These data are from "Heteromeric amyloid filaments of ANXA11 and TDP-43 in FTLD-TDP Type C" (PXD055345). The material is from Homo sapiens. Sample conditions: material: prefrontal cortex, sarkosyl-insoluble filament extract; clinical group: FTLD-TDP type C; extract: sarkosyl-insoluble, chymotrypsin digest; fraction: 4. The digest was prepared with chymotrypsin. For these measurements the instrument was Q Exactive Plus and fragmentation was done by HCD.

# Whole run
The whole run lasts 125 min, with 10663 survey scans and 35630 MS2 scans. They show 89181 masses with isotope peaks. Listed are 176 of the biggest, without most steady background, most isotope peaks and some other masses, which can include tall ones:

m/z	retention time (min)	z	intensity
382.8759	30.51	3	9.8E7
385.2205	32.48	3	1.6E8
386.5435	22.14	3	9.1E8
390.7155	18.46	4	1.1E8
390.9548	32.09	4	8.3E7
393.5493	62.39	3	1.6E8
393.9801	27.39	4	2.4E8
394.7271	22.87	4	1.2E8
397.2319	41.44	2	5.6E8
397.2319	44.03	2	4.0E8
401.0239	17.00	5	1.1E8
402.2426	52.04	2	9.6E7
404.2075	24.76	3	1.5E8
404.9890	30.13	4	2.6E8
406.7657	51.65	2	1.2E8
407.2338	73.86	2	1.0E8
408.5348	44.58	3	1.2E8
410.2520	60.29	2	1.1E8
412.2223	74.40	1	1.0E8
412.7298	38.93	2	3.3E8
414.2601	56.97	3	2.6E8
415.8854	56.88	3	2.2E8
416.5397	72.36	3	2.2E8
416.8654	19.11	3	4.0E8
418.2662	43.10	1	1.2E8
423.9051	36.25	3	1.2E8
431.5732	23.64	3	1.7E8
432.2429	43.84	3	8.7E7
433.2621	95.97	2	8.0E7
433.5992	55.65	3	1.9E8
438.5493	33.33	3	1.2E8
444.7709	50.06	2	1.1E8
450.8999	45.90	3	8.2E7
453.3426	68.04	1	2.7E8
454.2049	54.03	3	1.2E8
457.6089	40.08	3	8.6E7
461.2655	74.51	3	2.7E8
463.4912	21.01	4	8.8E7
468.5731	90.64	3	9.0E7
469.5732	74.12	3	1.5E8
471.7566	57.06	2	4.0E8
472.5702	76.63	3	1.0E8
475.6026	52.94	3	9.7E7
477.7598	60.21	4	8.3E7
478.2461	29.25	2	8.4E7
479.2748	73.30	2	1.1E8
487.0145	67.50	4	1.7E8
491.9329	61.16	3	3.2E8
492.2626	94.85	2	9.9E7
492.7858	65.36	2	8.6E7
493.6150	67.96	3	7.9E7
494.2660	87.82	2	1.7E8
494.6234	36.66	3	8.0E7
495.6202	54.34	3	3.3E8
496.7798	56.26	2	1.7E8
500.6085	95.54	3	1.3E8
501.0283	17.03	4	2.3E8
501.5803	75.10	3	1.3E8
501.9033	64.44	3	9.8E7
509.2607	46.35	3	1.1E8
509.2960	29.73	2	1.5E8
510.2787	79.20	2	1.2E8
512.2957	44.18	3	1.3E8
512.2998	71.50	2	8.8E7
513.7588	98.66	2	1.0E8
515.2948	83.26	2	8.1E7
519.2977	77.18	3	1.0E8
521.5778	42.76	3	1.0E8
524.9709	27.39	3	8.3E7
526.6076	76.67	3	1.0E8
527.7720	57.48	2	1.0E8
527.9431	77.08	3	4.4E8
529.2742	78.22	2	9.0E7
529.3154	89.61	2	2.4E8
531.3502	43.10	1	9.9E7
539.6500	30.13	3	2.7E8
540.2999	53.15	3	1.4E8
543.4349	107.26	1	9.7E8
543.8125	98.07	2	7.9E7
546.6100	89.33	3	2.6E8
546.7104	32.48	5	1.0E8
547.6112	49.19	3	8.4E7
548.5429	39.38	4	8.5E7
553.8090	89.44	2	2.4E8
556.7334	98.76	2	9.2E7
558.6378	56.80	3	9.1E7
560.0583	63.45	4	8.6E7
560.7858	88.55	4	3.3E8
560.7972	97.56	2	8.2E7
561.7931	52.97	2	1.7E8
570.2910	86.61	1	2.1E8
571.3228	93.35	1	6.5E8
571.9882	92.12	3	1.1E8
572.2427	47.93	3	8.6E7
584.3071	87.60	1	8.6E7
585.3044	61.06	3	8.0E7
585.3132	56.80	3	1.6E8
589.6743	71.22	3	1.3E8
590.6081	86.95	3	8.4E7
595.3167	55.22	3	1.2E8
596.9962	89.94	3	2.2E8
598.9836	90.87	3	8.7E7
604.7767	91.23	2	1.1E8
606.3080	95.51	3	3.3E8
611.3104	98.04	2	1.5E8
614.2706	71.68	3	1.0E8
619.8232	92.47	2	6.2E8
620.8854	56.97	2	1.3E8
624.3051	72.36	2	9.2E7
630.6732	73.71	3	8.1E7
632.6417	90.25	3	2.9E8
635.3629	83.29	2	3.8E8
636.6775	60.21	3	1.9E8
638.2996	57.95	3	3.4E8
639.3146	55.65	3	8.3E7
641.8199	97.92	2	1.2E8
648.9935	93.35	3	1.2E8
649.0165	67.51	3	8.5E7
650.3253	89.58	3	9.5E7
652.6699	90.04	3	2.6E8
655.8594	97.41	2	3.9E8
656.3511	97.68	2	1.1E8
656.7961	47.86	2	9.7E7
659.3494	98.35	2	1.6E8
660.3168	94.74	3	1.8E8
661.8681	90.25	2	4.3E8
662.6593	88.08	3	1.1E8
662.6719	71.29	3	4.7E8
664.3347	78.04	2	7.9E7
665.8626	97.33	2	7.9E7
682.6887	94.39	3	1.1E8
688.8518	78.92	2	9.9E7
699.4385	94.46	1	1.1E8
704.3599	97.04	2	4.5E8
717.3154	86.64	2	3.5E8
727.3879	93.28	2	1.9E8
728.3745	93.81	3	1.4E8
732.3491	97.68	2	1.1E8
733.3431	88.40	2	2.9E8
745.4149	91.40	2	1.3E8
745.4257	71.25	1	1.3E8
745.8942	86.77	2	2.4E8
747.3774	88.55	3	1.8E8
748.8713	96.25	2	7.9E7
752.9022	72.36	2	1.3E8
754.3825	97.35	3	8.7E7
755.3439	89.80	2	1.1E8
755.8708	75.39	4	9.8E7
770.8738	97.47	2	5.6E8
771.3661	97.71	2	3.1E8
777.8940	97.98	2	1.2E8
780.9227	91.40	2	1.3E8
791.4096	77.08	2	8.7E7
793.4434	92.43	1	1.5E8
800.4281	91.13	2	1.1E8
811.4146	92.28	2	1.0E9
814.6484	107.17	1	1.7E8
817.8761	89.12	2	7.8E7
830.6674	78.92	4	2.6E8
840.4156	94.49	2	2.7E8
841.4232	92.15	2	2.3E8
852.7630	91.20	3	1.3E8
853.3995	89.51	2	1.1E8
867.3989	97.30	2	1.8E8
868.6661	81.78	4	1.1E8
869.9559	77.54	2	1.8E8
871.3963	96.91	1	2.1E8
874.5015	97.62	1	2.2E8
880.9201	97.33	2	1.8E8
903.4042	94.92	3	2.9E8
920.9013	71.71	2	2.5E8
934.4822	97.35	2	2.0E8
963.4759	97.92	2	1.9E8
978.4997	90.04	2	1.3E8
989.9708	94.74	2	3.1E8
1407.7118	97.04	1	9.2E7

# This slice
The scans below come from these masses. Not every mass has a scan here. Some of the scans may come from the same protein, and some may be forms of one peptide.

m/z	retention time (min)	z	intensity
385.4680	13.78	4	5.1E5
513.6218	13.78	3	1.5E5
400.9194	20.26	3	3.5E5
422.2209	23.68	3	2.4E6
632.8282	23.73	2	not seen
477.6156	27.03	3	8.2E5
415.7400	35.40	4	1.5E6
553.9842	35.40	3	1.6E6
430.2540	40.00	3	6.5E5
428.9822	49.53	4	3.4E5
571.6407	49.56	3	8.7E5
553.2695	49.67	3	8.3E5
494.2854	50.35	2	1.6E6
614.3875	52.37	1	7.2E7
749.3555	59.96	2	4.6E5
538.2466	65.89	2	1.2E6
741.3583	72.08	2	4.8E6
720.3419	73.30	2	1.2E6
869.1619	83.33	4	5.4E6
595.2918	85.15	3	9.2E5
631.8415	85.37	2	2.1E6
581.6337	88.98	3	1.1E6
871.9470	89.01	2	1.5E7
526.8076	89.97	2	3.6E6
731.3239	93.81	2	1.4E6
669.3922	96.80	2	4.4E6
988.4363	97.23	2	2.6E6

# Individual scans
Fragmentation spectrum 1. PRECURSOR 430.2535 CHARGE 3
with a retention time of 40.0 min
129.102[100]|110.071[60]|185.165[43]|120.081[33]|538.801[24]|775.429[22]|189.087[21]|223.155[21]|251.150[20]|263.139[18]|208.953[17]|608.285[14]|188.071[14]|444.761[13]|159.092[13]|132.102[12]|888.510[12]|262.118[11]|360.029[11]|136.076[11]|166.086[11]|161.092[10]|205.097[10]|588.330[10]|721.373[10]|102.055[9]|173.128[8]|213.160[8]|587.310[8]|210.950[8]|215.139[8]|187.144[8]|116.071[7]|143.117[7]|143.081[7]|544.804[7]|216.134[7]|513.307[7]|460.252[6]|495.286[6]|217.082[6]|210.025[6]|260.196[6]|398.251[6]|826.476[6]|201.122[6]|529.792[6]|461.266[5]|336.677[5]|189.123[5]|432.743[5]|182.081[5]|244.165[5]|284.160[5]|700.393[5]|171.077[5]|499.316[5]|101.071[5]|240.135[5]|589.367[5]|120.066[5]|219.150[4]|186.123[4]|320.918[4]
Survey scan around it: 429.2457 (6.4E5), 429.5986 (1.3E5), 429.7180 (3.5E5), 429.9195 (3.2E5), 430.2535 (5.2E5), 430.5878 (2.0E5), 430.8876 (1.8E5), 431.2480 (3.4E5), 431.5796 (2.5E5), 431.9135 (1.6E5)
Fragment matches:
* 102.06 = Imm-E
* 132.10 = y1
* 185.17 = a2
* 189.12 = y2
* 213.16 = b2
* 444.76 = y9++
* 461.27 = y5
* 495.29 = y10++
* 529.79 = y11-H2O++
* 538.80 = y11++
* 588.33 = y12++
* 589.37 = y6
* 700.39 = b7
* 775.43 = y8
* 888.51 = y9
Top hit: LVSTLGEKSGKGL (prob. 99%)
Source protein: Methyl-CpG-binding protein 2 (MECP2, P51608)

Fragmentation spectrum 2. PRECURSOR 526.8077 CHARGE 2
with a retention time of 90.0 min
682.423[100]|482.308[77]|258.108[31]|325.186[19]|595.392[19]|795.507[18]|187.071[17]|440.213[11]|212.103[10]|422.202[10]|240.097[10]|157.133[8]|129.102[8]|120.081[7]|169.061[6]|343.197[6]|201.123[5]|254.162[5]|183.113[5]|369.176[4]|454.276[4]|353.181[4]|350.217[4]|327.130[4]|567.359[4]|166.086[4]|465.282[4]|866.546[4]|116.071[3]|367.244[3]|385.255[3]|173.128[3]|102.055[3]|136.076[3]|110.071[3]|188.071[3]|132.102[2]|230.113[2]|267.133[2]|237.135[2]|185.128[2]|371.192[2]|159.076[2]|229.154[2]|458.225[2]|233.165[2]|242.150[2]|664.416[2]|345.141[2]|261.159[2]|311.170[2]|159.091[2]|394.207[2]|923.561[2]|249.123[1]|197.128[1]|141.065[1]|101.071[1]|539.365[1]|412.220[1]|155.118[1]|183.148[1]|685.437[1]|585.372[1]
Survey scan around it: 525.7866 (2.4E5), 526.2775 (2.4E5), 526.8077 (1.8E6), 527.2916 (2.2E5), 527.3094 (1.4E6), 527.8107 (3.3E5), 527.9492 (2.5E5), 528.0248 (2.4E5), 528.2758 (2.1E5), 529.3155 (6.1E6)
Fragment matches:
* 102.06 = a1
* 116.07 = y1
* 157.13 = int. AI-CO
* 159.08 = a2
* 169.06 = b2-H2O
* 173.13 = int. IS-CO
* 183.11 = int. IS-H2O
* 185.13 = int. AI
* 187.07 = b2
* 201.12 = int. IS
* 229.15 = y2
* 230.11 = a3
* 240.10 = b3-H2O
* 242.15 = int. GAI
* 254.16 = int. PR
* 258.11 = b3
* 343.20 = a4
* 353.18 = b4-H2O
* 367.24 = y3-H2O
* 371.19 = b4
* 385.26 = y3
* 440.21 = b5-H2O
* 454.28 = int. SIPR
* 458.23 = b5
* 465.28 = y4-NH3
* 482.31 = y4
* 595.39 = y5
* 664.42 = y6-H2O
* 682.42 = y6
* 795.51 = y7
* 866.55 = y8
* 923.56 = y9
Top hit: EGAISIPRLP (prob. 99%)
Source protein: Tripartite motif-containing protein 14 (TRIM14, Q14142)

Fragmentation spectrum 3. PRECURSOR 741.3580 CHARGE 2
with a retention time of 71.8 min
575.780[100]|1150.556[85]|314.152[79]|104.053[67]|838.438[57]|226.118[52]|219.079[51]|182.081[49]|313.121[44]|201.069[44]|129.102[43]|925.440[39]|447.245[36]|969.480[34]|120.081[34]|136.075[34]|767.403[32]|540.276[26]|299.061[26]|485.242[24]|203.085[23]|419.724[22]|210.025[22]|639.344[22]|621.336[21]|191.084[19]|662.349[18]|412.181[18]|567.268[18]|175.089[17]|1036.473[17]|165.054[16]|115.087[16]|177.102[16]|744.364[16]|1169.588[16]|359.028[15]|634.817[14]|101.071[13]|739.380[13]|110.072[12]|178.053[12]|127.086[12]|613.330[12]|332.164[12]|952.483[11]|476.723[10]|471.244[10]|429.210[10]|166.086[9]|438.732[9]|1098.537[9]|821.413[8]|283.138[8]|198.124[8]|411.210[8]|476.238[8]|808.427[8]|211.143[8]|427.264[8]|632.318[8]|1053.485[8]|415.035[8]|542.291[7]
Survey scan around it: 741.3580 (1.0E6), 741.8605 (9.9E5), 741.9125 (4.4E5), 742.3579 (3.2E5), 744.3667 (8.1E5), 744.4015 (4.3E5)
Fragment matches:
* 101.07 = Imm-Q
* 104.05 = Imm-M
* 136.08 = Imm-Y
* 175.09 = int. AM-CO
* 182.08 = y1
* 191.08 = a2
* 198.12 = int. PQ-CO
* 201.07 = b2-H2O
* 203.09 = int. AM
* 211.14 = int. LP
* 219.08 = b2
* 226.12 = int. PQ
* 283.14 = int. PQG
* 313.12 = y2
* 314.15 = b3-H2O
* 332.16 = b3
* 411.21 = b4-H2O
* 412.18 = int. PQGE
* 427.26 = int. KVQA
* 429.21 = b4
* 540.28 = int. PQGEK
* 567.27 = y10-NH3++
* 575.78 = y10++
* 632.32 = y11++
* 639.34 = int. PQGEKV
* 739.38 = y6
* 925.44 = y8
* 952.48 = b9-H2O
* 1036.47 = y9-NH3
* 1053.49 = y9
* 1150.56 = y10
* 1169.59 = b11
Top hit: MSLPQGEKVQAMY (prob. 99%)
Source protein: Glutamine synthetase (GLUL, P15104)

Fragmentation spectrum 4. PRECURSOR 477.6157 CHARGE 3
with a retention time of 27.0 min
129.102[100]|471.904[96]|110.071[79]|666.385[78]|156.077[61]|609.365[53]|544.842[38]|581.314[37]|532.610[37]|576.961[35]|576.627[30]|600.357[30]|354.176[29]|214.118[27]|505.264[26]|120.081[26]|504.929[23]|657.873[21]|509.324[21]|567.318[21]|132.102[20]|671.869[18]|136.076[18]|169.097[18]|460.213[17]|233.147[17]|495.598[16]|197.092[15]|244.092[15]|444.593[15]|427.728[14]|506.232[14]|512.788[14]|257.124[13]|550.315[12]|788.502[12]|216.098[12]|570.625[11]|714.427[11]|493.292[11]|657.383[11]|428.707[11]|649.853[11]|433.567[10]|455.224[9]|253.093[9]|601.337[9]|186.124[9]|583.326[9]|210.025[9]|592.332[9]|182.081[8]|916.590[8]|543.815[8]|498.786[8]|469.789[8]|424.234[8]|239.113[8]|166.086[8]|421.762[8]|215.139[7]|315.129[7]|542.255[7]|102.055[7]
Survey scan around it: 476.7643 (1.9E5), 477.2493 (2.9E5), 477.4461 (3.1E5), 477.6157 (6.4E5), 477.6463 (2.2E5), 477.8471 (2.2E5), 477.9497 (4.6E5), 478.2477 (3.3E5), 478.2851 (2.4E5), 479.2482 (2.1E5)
Fragment matches:
* 102.06 = Imm-E
* 132.10 = y1
* 186.12 = a2
* 197.09 = b2-NH3
* 214.12 = b2
* 215.14 = y2-H2O
* 233.15 = y2
* 315.13 = int. NEA
* 444.59 = y12+++
* 509.32 = y9++
* 544.84 = y10++
* 600.36 = y11-H2O++
* 609.37 = y11++
* 657.38 = y12-H2O++
* 657.87 = y12-NH3++
* 666.39 = y12++
* 788.50 = y7
* 916.59 = y8
Top hit: VNEATKARISKTL (prob. 99%)
Source protein: U4/U6 small nuclear ribonucleoprotein Prp31 (PRPF31, Q8WWY3)

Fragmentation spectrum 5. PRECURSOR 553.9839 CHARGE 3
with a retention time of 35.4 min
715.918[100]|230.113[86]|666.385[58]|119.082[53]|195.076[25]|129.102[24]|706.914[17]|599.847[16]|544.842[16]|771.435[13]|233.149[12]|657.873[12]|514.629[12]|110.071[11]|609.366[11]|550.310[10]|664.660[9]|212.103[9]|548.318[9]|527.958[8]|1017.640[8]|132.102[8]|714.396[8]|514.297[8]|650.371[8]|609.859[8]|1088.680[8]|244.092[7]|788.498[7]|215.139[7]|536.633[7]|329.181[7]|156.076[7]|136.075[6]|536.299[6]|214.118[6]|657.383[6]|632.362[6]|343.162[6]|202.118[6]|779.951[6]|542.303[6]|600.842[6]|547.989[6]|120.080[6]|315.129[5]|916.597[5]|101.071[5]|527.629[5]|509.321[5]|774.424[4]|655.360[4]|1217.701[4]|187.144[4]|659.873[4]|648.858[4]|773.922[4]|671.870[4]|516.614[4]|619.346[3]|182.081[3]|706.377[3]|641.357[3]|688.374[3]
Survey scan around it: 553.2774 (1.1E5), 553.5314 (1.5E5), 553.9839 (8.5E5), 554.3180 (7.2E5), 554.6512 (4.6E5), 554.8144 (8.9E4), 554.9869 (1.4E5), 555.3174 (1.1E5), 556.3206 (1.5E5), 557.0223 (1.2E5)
Compared with scan 4, the neutral mass is about 229.10 Da heavier. Recurring here: scan 4's y1, y2, y7, y8, y9++, y10++, y11++ and y12++.
Fragment matches:
* 101.07 = Imm-Q
* 132.10 = y1
* 202.12 = a2
* 212.10 = b2-H2O
* 214.12 = int. VN
* 215.14 = y2-H2O
* 230.11 = b2
* 233.15 = y2
* 244.09 = int. NE
* 315.13 = int. NEA
* 329.18 = b3
* 343.16 = int. VNE
* 509.32 = y9++
* 544.84 = y10++
* 609.37 = y11++
* 657.38 = y12-H2O++
* 657.87 = y12-NH3++
* 666.39 = y12++
* 706.91 = y13-H2O++
* 714.40 = b13++
* 715.92 = y13++
* 771.44 = y14-NH3++
* 779.95 = y14++
* 788.50 = y7
* 916.60 = y8
* 1017.64 = y9
* 1088.68 = y10
Top hit: TQVNEATKARISKTL (prob. 99%)
Source protein: U4/U6 small nuclear ribonucleoprotein Prp31 (PRPF31, Q8WWY3)

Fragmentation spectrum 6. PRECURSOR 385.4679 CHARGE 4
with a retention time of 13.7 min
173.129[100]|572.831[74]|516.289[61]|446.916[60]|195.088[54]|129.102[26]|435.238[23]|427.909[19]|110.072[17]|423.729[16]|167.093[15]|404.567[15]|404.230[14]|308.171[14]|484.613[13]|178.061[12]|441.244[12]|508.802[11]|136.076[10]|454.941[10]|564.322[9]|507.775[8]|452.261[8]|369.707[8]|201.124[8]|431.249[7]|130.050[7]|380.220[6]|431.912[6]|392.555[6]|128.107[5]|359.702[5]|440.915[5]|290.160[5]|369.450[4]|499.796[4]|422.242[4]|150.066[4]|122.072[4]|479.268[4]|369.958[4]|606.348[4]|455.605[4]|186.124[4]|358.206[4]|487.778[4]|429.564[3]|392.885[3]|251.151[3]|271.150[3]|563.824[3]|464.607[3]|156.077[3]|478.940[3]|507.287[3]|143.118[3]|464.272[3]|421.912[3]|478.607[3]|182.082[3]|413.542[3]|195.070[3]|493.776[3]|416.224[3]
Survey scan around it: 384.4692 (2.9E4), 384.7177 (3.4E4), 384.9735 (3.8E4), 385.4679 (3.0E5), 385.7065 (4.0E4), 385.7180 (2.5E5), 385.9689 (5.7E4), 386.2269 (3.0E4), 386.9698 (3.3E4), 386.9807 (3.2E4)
Fragment matches:
* 110.07 = Imm-H
* 130.05 = y1-NH3
* 167.09 = int. GH-CO
* 173.13 = a2
* 186.12 = int. GK
* 195.09 = int. GH
* 201.12 = b2
* 251.15 = int. HL
* 308.17 = int. LGH
* 423.73 = y8++
* 427.91 = y12+++
* 446.92 = y13+++
* 479.27 = y9-NH3++
* 484.61 = y14+++
* 487.78 = y9++
* 507.29 = y10-H2O++
* 507.78 = y10-NH3++
* 516.29 = y10++
* 563.82 = y11-H2O++
* 564.32 = y11-NH3++
* 572.83 = y11++
Top hit: SLGHLGKSGSGRVRQ (prob. 99%)
Source protein: U4/U6 small nuclear ribonucleoprotein Prp31 (PRPF31, Q8WWY3)

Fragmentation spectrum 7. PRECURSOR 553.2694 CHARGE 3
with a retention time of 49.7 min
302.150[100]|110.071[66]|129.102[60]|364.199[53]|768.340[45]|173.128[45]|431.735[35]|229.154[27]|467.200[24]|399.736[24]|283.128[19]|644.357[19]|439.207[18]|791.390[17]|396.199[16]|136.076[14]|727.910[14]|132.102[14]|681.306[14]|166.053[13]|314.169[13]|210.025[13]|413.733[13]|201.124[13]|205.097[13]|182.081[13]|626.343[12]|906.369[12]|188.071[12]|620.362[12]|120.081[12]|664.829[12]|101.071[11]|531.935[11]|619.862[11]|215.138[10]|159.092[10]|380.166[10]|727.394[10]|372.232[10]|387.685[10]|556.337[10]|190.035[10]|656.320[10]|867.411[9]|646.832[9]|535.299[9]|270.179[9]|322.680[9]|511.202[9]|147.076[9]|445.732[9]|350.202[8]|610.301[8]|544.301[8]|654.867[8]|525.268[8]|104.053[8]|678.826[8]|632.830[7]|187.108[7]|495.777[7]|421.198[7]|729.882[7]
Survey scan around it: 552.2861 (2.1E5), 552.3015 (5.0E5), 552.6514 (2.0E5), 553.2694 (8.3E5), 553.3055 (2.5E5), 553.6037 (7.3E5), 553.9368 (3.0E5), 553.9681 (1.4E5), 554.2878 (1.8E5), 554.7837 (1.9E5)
Fragment matches:
* 101.07 = Imm-Q
* 104.05 = Imm-M
* 110.07 = Imm-H
* 159.09 = Imm-W
* 205.10 = y1
* 302.15 = y2
* 314.17 = b5-NH3++
* 322.68 = b5++
* 380.17 = int. NQH
* 387.69 = b6-NH3++
* 396.20 = b6++
* 421.20 = y3-H2O
* 439.21 = y3
* 445.73 = b7++
* 467.20 = int. SNQH
* 531.94 = p-CH4SO+++
* 610.30 = b10++
* 626.34 = b5-H2O
* 644.36 = b5
* 678.83 = b11++
* 681.31 = y5
* 727.39 = b6-CH4SO
* 768.34 = y6
* 791.39 = b6
* 867.41 = y7
Top hit: KRIMDM(+15.99)VSNQHPW (prob. 98%)
Source protein: Glutamine synthetase (GLUL, P15104)

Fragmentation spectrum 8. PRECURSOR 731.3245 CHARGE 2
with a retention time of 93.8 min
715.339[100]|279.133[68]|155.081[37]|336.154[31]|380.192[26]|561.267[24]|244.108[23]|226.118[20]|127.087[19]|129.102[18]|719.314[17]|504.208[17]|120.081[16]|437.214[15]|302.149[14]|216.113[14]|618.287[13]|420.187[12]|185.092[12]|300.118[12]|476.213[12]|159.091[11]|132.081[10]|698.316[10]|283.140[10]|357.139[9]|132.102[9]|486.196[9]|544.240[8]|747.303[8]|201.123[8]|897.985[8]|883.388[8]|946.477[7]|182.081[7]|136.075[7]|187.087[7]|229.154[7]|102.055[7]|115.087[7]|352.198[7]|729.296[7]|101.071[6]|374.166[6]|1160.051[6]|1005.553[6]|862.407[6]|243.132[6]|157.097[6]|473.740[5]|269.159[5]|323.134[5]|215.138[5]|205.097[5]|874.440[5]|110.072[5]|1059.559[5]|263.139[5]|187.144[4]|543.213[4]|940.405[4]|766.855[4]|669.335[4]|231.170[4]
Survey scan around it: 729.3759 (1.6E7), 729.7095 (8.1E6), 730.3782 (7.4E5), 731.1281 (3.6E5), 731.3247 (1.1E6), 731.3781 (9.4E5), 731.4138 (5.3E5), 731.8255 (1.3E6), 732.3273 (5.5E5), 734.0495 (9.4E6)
Fragment matches:
* 101.07 = Imm-Q
* 120.08 = Imm-F
* 127.09 = int. PG-CO
* 136.08 = Imm-Y
* 155.08 = int. PG
* 157.10 = int. PS-CO
* 159.09 = Imm-W
* 182.08 = y1
* 185.09 = int. PS
* 205.10 = int. GF
* 216.11 = a2
* 226.12 = int. PQ
* 244.11 = b2
* 279.13 = y2
* 283.14 = int. GPQ
* 300.12 = int. PSN(+0.98)
* 302.15 = int. GFP
* 336.15 = y3
* 357.14 = int. PSN(+0.98)G
* 380.19 = int. PGPQ
* 437.21 = int. PGPQG
* 486.20 = int. WPSN(+0.98)
* 504.21 = int. PSN(+0.98)GF
* 543.21 = b5
* 544.24 = y5-NH3
* 561.27 = y5
* 618.29 = y6
* 698.32 = y7-NH3
* 715.34 = y7
* 719.31 = a7
* 729.30 = b7-H2O
* 747.30 = b7
* 862.41 = y8
Top hit: GWPSN(+0.98)GFPGPQGPY (prob. 95%)
Source protein: Glutamine synthetase (GLUL, P15104)

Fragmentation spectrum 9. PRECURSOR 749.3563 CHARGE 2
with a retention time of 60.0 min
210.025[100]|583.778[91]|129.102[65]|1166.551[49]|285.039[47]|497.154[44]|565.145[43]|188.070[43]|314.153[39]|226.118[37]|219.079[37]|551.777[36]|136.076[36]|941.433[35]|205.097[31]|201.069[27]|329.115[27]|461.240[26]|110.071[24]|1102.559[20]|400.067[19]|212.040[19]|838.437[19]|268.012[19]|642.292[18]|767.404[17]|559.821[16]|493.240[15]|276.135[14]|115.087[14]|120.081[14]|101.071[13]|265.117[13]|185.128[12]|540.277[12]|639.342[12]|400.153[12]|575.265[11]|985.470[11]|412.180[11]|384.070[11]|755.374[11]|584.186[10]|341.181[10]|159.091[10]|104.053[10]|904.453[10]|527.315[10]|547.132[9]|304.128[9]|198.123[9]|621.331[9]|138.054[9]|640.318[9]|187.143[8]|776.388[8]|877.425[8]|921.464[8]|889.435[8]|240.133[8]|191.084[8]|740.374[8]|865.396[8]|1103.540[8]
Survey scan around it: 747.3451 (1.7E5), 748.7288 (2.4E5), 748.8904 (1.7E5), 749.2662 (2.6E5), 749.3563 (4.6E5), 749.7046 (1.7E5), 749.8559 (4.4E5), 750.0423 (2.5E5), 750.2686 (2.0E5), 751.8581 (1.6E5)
Against scan 3, the neutral mass is about 16.00 Da heavier. Shared peaks include that scan's b2. Moved by the same mass, divided by the ion's charge: that scan's y2 to 329.12, y6 to 755.37, y8 to 941.43, y10 to 1166.55, y10++ to 583.78.
Fragment matches:
* 101.07 = Imm-Q
* 104.05 = Imm-M
* 136.08 = Imm-Y
* 191.08 = a2
* 201.07 = b2-H2O
* 219.08 = b2
* 265.12 = y2-CH4SO
* 314.15 = b3-H2O
* 329.12 = y2
* 400.15 = y3
* 412.18 = int. PQGE
* 540.28 = int. PQGEK
* 551.78 = y10-CH4SO++
* 575.27 = y10-NH3++
* 583.78 = y10++
* 639.34 = int. PQGEKV
* 640.32 = y11++
* 755.37 = y6
* 941.43 = y8
* 1166.55 = y10
Top hit: MSLPQGEKVQAM(+15.99)Y (prob. 99%)
Source protein: Glutamine synthetase (GLUL, P15104)

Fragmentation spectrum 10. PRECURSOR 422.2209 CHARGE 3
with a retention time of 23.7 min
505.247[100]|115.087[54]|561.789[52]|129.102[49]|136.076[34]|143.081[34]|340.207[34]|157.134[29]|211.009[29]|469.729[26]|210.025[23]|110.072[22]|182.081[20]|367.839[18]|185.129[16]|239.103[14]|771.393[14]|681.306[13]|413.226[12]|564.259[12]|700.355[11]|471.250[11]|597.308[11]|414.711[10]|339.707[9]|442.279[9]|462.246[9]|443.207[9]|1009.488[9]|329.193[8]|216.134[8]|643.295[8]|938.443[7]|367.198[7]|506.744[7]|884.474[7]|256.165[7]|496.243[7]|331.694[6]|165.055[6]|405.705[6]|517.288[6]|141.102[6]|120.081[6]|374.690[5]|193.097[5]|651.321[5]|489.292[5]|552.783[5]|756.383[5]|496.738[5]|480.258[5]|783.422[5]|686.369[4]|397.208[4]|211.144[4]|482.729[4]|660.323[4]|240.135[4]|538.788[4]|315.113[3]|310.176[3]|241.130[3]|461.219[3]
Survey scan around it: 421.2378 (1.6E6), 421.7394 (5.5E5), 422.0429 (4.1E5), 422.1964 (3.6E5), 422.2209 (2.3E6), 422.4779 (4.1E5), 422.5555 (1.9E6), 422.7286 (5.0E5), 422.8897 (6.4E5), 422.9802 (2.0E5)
Fragment matches:
* 115.09 = a2
* 136.08 = Imm-Y
* 143.08 = b2
* 157.13 = int. AL-CO
* 182.08 = y1
* 185.13 = int. AL
* 239.10 = y2
* 256.17 = b3
* 315.11 = int. PGC(+57.02)
* 329.19 = int. ATR
* 367.20 = y3
* 442.28 = int. LATR
* 443.21 = int. PGC(+57.02)K
* 461.22 = y8-NH3++
* 469.73 = y8++
* 496.24 = y9-H2O++
* 496.74 = y9-NH3++
* 505.25 = y9++
* 552.78 = y10-H2O++
* 561.79 = y10++
* 597.31 = y11++
* 681.31 = y6
* 938.44 = y8
* 1009.49 = y9
Top hit: AALATRPGC(+57.02)KGY (prob. 99%)
Source protein: Probable D-lactate dehydrogenase, mitochondrial (LDHD, Q86WU2)

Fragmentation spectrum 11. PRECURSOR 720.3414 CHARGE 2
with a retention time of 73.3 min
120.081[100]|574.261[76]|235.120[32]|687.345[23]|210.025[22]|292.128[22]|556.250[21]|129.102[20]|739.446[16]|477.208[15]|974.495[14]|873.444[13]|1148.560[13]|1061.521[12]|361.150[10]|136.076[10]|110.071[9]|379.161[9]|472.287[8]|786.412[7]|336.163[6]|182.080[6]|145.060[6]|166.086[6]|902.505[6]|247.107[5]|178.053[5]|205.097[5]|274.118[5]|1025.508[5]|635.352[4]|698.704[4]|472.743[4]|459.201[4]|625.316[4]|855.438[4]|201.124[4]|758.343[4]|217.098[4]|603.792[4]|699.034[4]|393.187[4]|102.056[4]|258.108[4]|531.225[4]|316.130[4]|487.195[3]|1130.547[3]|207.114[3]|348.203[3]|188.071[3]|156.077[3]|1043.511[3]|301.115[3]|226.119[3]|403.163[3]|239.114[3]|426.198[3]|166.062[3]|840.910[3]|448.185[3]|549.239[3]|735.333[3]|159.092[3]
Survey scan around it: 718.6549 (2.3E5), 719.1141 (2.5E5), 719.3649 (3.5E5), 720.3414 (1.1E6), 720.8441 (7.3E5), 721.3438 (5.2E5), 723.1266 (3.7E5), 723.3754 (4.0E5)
Fragment matches:
* 110.07 = Imm-H
* 120.08 = Imm-F
* 136.08 = Imm-Y
* 145.06 = b2
* 182.08 = y1
* 205.10 = int. GF
* 235.12 = int. PH
* 239.11 = int. HT
* 274.12 = b3-H2O
* 292.13 = b3
* 336.16 = int. PHT
* 348.20 = int. LPH
* 361.15 = b4-H2O
* 379.16 = b4
* 393.19 = int. PHTG
* 448.19 = b5-H2O
* 459.20 = y4-H2O
* 477.21 = y4
* 556.25 = y5-H2O
* 574.26 = y5
* 687.35 = y6
* 735.33 = b8-H2O
* 786.41 = y7
* 855.44 = y8-H2O
* 873.44 = y8
* 974.50 = y9
* 1043.51 = y10-H2O
* 1061.52 = y10
* 1130.55 = y11-H2O
* 1148.56 = y11
Top hit: SGFSSTSVLPHTGY (prob. 99%)
Source protein: U4/U6 small nuclear ribonucleoprotein Prp31 (PRPF31, Q8WWY3)

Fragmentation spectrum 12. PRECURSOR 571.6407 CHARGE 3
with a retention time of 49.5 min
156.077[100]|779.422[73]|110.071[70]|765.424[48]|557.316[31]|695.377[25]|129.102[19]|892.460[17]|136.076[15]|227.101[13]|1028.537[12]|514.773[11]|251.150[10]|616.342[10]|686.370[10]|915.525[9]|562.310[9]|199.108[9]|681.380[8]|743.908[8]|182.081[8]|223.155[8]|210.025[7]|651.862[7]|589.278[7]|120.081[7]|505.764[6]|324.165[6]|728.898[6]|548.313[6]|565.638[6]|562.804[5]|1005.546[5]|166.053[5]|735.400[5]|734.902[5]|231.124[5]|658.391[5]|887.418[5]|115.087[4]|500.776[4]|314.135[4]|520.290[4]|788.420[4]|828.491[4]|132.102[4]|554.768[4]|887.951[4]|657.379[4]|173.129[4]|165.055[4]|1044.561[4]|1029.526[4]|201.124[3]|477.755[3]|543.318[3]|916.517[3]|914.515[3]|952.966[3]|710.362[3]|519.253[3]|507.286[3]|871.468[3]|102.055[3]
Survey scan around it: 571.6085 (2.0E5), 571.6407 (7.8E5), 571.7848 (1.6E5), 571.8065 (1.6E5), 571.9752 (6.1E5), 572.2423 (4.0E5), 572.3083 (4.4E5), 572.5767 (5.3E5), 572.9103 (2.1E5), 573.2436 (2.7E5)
Fragment matches:
* 102.06 = Imm-E
* 110.07 = Imm-H
* 136.08 = Imm-Y
* 156.08 = y1
* 324.17 = y3
* 565.64 = p-H2O+++
* 616.34 = b10++
* 651.86 = b11++
* 686.37 = b12-H2O++
* 695.38 = b12++
* 734.90 = b13-H2O++
* 735.40 = b13-H2O++ 13C
* 743.91 = b13++
* 779.42 = b14++
Top hit: YLRVERAITEASPAH (prob. 90%)
Source protein: Prostaglandin E synthase 2 (PTGES2, Q9H7Z7)

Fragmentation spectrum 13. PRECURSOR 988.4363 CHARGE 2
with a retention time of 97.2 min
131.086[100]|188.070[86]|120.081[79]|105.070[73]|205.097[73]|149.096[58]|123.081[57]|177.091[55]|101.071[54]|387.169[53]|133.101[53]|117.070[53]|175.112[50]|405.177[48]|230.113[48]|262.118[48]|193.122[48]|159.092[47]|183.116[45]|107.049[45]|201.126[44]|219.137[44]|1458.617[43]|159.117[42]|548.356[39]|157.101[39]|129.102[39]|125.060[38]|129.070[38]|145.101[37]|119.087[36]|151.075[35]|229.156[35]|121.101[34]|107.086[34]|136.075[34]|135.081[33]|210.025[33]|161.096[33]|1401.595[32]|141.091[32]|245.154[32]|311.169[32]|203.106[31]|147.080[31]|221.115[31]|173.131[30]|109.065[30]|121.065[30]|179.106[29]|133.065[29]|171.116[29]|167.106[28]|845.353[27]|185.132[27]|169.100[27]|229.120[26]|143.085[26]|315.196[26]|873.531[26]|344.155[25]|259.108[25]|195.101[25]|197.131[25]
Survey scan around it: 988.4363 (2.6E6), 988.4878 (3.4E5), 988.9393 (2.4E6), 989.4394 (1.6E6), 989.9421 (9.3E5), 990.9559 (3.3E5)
Fragment matches:
* 101.07 = Imm-Q
* 120.08 = Imm-F
* 159.09 = Imm-W
* 205.10 = y1
* 259.11 = b2-H2O
* 387.17 = b3-H2O
* 405.18 = b3
* 1401.60 = y12
* 1458.62 = y13
Top hit: EFQIGPC(+57.02)EGISMGDHLW (prob. 90%)
Source protein: Glutamine synthetase (GLUL, P15104)

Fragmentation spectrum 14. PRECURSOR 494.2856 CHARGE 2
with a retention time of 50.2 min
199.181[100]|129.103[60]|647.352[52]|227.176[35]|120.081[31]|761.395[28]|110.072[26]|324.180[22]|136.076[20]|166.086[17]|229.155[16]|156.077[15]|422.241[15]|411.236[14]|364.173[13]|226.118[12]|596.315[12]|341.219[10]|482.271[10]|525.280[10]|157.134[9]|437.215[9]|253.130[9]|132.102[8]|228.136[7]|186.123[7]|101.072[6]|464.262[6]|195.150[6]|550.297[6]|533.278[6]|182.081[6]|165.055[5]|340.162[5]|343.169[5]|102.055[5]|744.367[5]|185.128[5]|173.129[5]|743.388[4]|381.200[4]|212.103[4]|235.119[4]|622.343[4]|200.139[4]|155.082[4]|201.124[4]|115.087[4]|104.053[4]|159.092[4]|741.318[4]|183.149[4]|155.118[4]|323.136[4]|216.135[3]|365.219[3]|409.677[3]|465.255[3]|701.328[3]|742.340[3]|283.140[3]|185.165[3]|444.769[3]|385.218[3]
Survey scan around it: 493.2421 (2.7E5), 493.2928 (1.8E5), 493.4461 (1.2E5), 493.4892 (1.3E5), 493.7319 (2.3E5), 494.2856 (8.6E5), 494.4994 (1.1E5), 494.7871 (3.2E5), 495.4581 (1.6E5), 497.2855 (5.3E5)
Fragment matches:
* 101.07 = Imm-Q
* 120.08 = Imm-F
* 166.09 = y1
* 186.12 = int. GK
* 199.18 = a2
* 200.14 = int. KA
* 212.10 = int. NP
* 226.12 = int. PQ
* 227.18 = b2
* 228.14 = int. IN
* 283.14 = int. PQG
* 324.18 = y6++
* 340.16 = int. NPQ
* 341.22 = b3
* 365.22 = y3
* 381.20 = y7++
* 385.22 = int. QGKA
* 411.24 = int. PQGK
* 422.24 = y4
* 482.27 = int. PQGKA
* 533.28 = y5-NH3
* 550.30 = y5
* 647.35 = y6
* 744.37 = y7-NH3
* 761.40 = y7
Top hit: LINPQGKAF (prob. 99%)
Source protein: Methyl-CpG-binding protein 2 (MECP2, P51608)

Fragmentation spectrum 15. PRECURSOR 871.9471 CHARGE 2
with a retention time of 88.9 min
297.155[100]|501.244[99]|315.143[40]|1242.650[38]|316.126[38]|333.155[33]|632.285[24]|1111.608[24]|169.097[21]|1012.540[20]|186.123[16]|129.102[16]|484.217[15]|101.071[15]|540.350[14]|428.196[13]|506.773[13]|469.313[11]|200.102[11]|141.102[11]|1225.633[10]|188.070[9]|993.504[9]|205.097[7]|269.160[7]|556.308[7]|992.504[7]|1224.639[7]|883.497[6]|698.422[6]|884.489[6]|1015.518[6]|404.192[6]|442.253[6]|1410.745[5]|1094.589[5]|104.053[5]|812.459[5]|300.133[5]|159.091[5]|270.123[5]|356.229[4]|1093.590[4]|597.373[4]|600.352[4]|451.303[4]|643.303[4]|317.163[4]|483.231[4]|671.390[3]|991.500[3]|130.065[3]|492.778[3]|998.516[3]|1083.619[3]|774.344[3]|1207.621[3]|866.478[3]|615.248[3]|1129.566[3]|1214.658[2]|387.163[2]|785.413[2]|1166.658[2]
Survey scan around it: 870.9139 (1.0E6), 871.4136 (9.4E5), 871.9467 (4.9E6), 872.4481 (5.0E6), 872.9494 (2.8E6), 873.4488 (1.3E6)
Fragment matches:
* 101.07 = a2
* 104.05 = Imm-M
* 141.10 = int. PA-CO
* 159.09 = Imm-W
* 169.10 = int. PA
* 200.10 = int. AQ
* 205.10 = y1
* 297.16 = int. PAQ
* 315.14 = y2-H2O
* 316.13 = y2-NH3
* 333.16 = y2
* 356.23 = b4
* 387.16 = y3-NH3
* 404.19 = y3
* 428.20 = int. MPAQ
* 442.25 = b10++
* 451.30 = b5-H2O
* 469.31 = b5
* 483.23 = y4-H2O
* 484.22 = y4-NH3
* 501.24 = y4
* 506.77 = b11++
* 540.35 = b6
* 556.31 = b12++
* 597.37 = b7
* 632.29 = y5
* 698.42 = b8
* 812.46 = b9
* 866.48 = b10-NH3
* 883.50 = b10
* 1012.54 = b11
* 1083.62 = a12
* 1093.59 = b12-H2O
* 1094.59 = b12-NH3
* 1111.61 = b12
* 1214.66 = a13
* 1224.64 = b13-H2O
* 1225.63 = b13-NH3
* 1242.65 = b13
* 1410.75 = b15
Top hit: AGVKIAGTNAEVMPAQW (prob. 99%)
Source protein: Glutamine synthetase (GLUL, P15104)

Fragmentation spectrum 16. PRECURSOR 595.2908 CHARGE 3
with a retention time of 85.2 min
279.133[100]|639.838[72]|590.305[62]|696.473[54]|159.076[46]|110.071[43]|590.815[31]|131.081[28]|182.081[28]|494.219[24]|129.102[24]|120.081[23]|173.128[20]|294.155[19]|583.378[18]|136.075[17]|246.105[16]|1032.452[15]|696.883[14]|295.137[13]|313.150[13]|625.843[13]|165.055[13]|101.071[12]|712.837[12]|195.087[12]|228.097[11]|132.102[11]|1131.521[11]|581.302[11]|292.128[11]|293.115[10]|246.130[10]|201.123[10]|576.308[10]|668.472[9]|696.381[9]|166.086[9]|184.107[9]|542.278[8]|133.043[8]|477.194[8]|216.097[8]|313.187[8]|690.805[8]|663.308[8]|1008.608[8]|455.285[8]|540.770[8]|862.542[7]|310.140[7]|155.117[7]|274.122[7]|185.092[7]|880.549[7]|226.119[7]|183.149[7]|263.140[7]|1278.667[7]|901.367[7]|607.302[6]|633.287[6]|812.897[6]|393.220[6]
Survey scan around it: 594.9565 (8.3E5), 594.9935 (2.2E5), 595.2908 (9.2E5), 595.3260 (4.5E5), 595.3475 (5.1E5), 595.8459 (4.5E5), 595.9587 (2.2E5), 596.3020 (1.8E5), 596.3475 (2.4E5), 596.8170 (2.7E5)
Fragment matches:
* 110.07 = Imm-H
* 120.08 = Imm-F
* 131.08 = a2
* 132.10 = y1
* 133.04 = Imm-C(cam)
* 159.08 = b2
* 228.10 = b3-H2O
* 246.11 = b3
* 294.16 = int. VGH
* 542.28 = y4
* 663.31 = y12++
* 712.84 = y13++
* 812.90 = y15++
* 1032.45 = y9
* 1131.52 = y10
Top hit: TGSIVGHVGDGNFHC(+57.02)IL picked at isotope +1 (prob. 99%)
Source protein: Probable D-lactate dehydrogenase, mitochondrial (LDHD, Q86WU2)

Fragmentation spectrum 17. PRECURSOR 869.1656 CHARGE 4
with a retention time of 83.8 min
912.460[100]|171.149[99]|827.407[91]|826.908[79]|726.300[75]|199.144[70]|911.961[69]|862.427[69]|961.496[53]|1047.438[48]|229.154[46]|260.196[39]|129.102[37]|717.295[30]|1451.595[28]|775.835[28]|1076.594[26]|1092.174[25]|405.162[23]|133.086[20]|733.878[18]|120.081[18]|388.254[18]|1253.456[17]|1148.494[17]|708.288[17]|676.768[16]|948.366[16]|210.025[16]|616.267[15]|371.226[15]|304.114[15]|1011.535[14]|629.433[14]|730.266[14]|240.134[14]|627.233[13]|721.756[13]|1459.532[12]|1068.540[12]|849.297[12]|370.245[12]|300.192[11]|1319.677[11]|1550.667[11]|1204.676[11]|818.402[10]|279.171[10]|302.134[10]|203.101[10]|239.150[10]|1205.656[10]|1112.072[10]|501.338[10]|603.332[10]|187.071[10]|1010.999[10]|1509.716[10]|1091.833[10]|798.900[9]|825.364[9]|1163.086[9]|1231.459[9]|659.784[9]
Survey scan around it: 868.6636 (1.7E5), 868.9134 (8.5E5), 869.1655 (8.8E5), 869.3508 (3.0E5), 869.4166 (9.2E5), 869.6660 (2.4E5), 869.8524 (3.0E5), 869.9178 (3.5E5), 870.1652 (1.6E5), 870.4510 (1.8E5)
Fragment matches: no ion series assigned
Top hit: unidentified

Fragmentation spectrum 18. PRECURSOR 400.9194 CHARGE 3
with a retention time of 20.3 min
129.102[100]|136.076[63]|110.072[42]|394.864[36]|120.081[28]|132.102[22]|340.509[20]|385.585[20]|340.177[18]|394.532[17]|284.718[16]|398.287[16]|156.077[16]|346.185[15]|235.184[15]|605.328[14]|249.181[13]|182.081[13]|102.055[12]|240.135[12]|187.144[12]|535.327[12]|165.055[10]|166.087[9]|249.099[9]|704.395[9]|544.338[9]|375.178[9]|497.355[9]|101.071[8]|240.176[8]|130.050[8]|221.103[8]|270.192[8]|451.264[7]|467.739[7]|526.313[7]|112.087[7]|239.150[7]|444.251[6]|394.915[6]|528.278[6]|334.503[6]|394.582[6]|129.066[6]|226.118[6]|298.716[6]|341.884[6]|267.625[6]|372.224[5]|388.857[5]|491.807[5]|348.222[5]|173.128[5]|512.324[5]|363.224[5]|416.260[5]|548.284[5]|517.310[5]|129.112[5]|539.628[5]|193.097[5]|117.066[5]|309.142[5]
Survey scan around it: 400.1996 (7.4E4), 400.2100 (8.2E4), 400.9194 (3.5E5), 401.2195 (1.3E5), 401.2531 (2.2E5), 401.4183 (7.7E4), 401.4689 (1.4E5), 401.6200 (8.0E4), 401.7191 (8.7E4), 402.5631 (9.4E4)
Fragment matches:
* 112.09 = Imm-R-NH3
* 129.11 = a1
* 132.10 = y1
* 240.18 = b4-H2O++
* 249.18 = b4++
* 270.19 = b2
* 298.72 = b5++
* 394.92 = p-H2O+++
* 398.29 = b3
* 491.81 = b9++
* 497.36 = b4
* 535.33 = b10++
* 605.33 = y6
* 704.40 = y7
Top hit: RIKVVNKGSSL (prob. 99%)
Source protein: C2 calcium-dependent domain-containing protein 4C (C2CD4C, Q8TF44)

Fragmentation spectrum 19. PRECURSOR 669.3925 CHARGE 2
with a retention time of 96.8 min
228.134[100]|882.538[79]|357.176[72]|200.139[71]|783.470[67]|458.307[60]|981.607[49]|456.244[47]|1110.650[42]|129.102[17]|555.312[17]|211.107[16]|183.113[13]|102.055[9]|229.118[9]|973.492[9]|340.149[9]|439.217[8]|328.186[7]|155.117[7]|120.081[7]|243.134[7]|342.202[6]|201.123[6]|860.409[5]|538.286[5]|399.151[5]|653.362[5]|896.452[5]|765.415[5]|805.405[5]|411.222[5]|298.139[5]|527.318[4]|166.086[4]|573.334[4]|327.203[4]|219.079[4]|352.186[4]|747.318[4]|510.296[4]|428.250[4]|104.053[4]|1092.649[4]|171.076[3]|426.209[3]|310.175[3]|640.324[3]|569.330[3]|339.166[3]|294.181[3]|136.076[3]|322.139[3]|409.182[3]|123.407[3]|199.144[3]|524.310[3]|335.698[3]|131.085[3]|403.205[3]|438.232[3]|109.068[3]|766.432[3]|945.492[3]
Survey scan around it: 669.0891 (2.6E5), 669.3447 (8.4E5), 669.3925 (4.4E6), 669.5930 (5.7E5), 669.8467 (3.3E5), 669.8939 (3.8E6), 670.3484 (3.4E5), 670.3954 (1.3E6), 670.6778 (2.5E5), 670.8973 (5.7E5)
Fragment matches:
* 102.06 = Imm-E
* 199.14 = int. VV
* 200.14 = a2
* 201.12 = int. EV-CO
* 211.11 = b2-NH3
* 228.13 = b2
* 229.12 = int. EV
* 243.13 = int. LE
* 310.18 = int. EVV-H2O
* 328.19 = int. EVV
* 335.70 = y6++
* 339.17 = b3-H2O
* 340.15 = b3-NH3
* 342.20 = int. LEV
* 357.18 = b3
* 426.21 = int. PDGR
* 428.25 = a4
* 438.23 = b4-H2O
* 439.22 = b4-NH3
* 456.24 = b4
* 458.31 = y4
* 527.32 = a5
* 538.29 = b5-NH3
* 555.31 = b5
* 573.33 = y5
* 653.36 = y6-NH3
* 783.47 = y7
* 882.54 = y8
* 981.61 = y9
* 1110.65 = y10
Top hit: NLEVVLPDGRLL (prob. 99%)
Source protein: Probable D-lactate dehydrogenase, mitochondrial (LDHD, Q86WU2)

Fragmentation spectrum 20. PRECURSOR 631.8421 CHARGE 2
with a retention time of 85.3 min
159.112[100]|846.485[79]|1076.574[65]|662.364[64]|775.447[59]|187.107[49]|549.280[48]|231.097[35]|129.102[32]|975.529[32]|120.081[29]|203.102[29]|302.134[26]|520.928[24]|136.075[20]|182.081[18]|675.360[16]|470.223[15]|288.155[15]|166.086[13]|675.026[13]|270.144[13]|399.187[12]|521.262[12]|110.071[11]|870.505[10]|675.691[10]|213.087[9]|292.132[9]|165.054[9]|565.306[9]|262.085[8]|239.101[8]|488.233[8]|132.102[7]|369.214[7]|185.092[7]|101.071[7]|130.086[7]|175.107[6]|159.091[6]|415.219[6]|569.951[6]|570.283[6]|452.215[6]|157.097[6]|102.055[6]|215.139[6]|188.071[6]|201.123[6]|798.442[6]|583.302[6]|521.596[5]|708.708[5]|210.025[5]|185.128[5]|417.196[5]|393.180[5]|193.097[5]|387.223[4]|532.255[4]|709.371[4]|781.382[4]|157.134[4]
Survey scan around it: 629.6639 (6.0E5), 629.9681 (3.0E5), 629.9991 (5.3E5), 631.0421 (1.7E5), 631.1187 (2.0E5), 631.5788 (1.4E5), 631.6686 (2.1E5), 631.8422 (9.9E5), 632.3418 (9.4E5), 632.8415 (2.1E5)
Fragment matches:
* 102.06 = Imm-E
* 132.10 = y1
* 157.13 = int. AL-CO
* 159.11 = a2
* 185.13 = int. AL
* 187.11 = b2
* 201.12 = int. VT
* 203.10 = int. TE-CO
* 213.09 = int. TE-H2O
* 231.10 = int. TE
* 262.09 = int. TC(+57.02)
* 270.14 = b3-H2O
* 288.16 = b3
* 292.13 = y2
* 302.13 = int. TEA
* 393.18 = y3
* 399.19 = b4-H2O
* 415.22 = int. TEAL
* 417.20 = b4
* 470.22 = b5-H2O
* 488.23 = b5
* 532.26 = y4-NH3
* 549.28 = y4
* 583.30 = b6-H2O
* 662.36 = y5
* 775.45 = y6
* 846.49 = y7
* 870.51 = b8
* 975.53 = y8
* 1076.57 = y9
Top hit: SVTEALIRTC(+57.02)L (prob. 99%)
Source protein: Glutamine synthetase (GLUL, P15104)

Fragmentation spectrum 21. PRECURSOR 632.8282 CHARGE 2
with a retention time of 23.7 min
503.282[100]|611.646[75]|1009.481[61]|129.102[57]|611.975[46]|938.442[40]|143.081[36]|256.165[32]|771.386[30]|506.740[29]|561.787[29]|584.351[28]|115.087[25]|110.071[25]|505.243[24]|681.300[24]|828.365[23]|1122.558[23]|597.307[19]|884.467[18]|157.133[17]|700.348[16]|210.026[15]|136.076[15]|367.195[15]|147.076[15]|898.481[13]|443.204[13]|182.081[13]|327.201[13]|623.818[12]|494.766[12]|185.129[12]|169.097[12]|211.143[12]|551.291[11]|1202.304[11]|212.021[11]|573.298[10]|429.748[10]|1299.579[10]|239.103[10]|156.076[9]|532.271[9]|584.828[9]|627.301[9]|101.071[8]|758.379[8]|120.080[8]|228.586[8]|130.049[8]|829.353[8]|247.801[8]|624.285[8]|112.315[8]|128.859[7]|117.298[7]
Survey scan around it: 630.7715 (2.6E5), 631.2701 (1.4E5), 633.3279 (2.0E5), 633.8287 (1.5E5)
The same neutral mass as scan 10, at another charge and at about the same time. Recurring here: that scan's y2, y3, y6, y8, y9, y9++, y10++ and y11++.
Fragment matches:
* 115.09 = a2
* 136.08 = Imm-Y
* 143.08 = b2
* 182.08 = y1
* 239.10 = y2
* 256.17 = b3
* 327.20 = b4
* 367.20 = y3
* 443.20 = int. PGC(+57.02)K
* 505.24 = y9++
* 561.79 = y10++
* 584.35 = b6
* 597.31 = y11++
* 623.82 = p-H2O++
* 681.30 = y6
* 938.44 = y8
* 1009.48 = y9
* 1122.56 = y10
Top hit: AALATRPGC(+57.02)KGY (prob. 99%)
Source protein: Probable D-lactate dehydrogenase, mitochondrial (LDHD, Q86WU2)

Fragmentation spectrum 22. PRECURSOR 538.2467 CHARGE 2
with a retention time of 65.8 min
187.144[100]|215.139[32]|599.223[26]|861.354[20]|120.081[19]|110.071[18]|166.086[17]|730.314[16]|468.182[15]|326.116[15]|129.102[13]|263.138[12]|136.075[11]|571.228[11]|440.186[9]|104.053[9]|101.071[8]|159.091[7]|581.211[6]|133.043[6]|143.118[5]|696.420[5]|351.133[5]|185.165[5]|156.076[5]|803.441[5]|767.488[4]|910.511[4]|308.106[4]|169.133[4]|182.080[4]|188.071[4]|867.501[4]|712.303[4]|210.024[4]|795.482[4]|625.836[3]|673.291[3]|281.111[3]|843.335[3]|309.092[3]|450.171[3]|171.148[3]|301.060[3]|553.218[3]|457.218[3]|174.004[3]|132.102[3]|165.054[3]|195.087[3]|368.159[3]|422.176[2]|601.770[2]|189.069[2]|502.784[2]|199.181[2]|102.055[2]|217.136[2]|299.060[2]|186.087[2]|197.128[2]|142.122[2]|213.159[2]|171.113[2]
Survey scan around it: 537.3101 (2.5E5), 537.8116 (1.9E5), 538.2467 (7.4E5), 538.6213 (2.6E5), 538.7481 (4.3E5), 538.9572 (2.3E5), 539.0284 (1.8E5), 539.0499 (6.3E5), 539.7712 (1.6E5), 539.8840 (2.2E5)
Fragment matches:
* 104.05 = Imm-M
* 110.07 = Imm-H
* 120.08 = Imm-F
* 166.09 = y1
* 187.14 = a2
* 189.07 = int. MG
* 195.09 = int. GH
* 197.13 = b2-H2O
* 215.14 = b2
* 263.14 = y2
* 422.18 = y8-H2O++
* 457.22 = y4
* 673.29 = y6
* 712.30 = y7-H2O
* 730.31 = y7
* 843.34 = y8-H2O
* 861.35 = y8
Top hit: TLMGTDGHPF (prob. 99%)
Source protein: Glutamine synthetase (GLUL, P15104)

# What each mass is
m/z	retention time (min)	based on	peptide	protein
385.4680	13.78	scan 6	SLGHLGKSGSGRVRQ	PRPF31
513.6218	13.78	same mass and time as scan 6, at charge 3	SLGHLGKSGSGRVRQ	PRPF31
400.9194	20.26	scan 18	RIKVVNKGSSL	C2CD4C
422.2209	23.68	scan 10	AALATRPGC(+57.02)KGY	LDHD
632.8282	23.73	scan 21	AALATRPGC(+57.02)KGY	LDHD
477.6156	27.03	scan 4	VNEATKARISKTL	PRPF31
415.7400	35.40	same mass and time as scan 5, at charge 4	TQVNEATKARISKTL	PRPF31
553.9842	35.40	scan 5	TQVNEATKARISKTL	PRPF31
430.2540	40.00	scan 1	LVSTLGEKSGKGL	MECP2
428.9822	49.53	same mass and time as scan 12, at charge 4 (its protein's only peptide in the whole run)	YLRVERAITEASPAH	PTGES2 (rests on one peptide)
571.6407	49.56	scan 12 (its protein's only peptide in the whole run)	YLRVERAITEASPAH	PTGES2 (rests on one peptide)
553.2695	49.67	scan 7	KRIMDM(+15.99)VSNQHPW	GLUL
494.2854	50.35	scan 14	LINPQGKAF	MECP2
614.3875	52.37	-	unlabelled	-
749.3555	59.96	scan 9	MSLPQGEKVQAM(+15.99)Y	GLUL
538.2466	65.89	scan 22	TLMGTDGHPF	GLUL
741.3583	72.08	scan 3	MSLPQGEKVQAMY	GLUL
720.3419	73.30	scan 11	SGFSSTSVLPHTGY	PRPF31
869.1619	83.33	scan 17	unlabelled	-
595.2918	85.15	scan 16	TGSIVGHVGDGNFHC(+57.02)IL picked at isotope +1	LDHD
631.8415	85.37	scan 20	SVTEALIRTC(+57.02)L	GLUL
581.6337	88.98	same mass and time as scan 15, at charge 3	AGVKIAGTNAEVMPAQW	GLUL
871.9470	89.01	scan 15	AGVKIAGTNAEVMPAQW	GLUL
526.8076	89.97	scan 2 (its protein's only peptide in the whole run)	EGAISIPRLP	TRIM14 (rests on one peptide)
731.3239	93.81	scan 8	GWPSN(+0.98)GFPGPQGPY	GLUL
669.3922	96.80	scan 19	NLEVVLPDGRLL	LDHD
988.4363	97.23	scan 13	EFQIGPC(+57.02)EGISMGDHLW	GLUL

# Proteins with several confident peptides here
- Scans 1 and 14: 2 peptides of Methyl-CpG-binding protein 2 (MECP2, P51608). These scans cover residues 124-132 and 324-336 of its 486 residues.
- Scans 3, 7, 8, 9, 13, 15, 20 and 22: 7 peptides of Glutamine synthetase (GLUL, P15104). These scans cover residues 18-30, 118-130, 138-161, 186-219 and 350-360 of its 373 residues.
- Scans 4, 5, 6 and 11: 4 peptides of U4/U6 small nuclear ribonucleoprotein Prp31 (PRPF31, Q8WWY3). These scans cover residues 260-273 and 395-424 of its 499 residues.
- Scans 10, 16, 19 and 21: 3 peptides of Probable D-lactate dehydrogenase, mitochondrial (LDHD, Q86WU2). These scans cover residues 189-200, 376-387 and 415-431 of its 507 residues.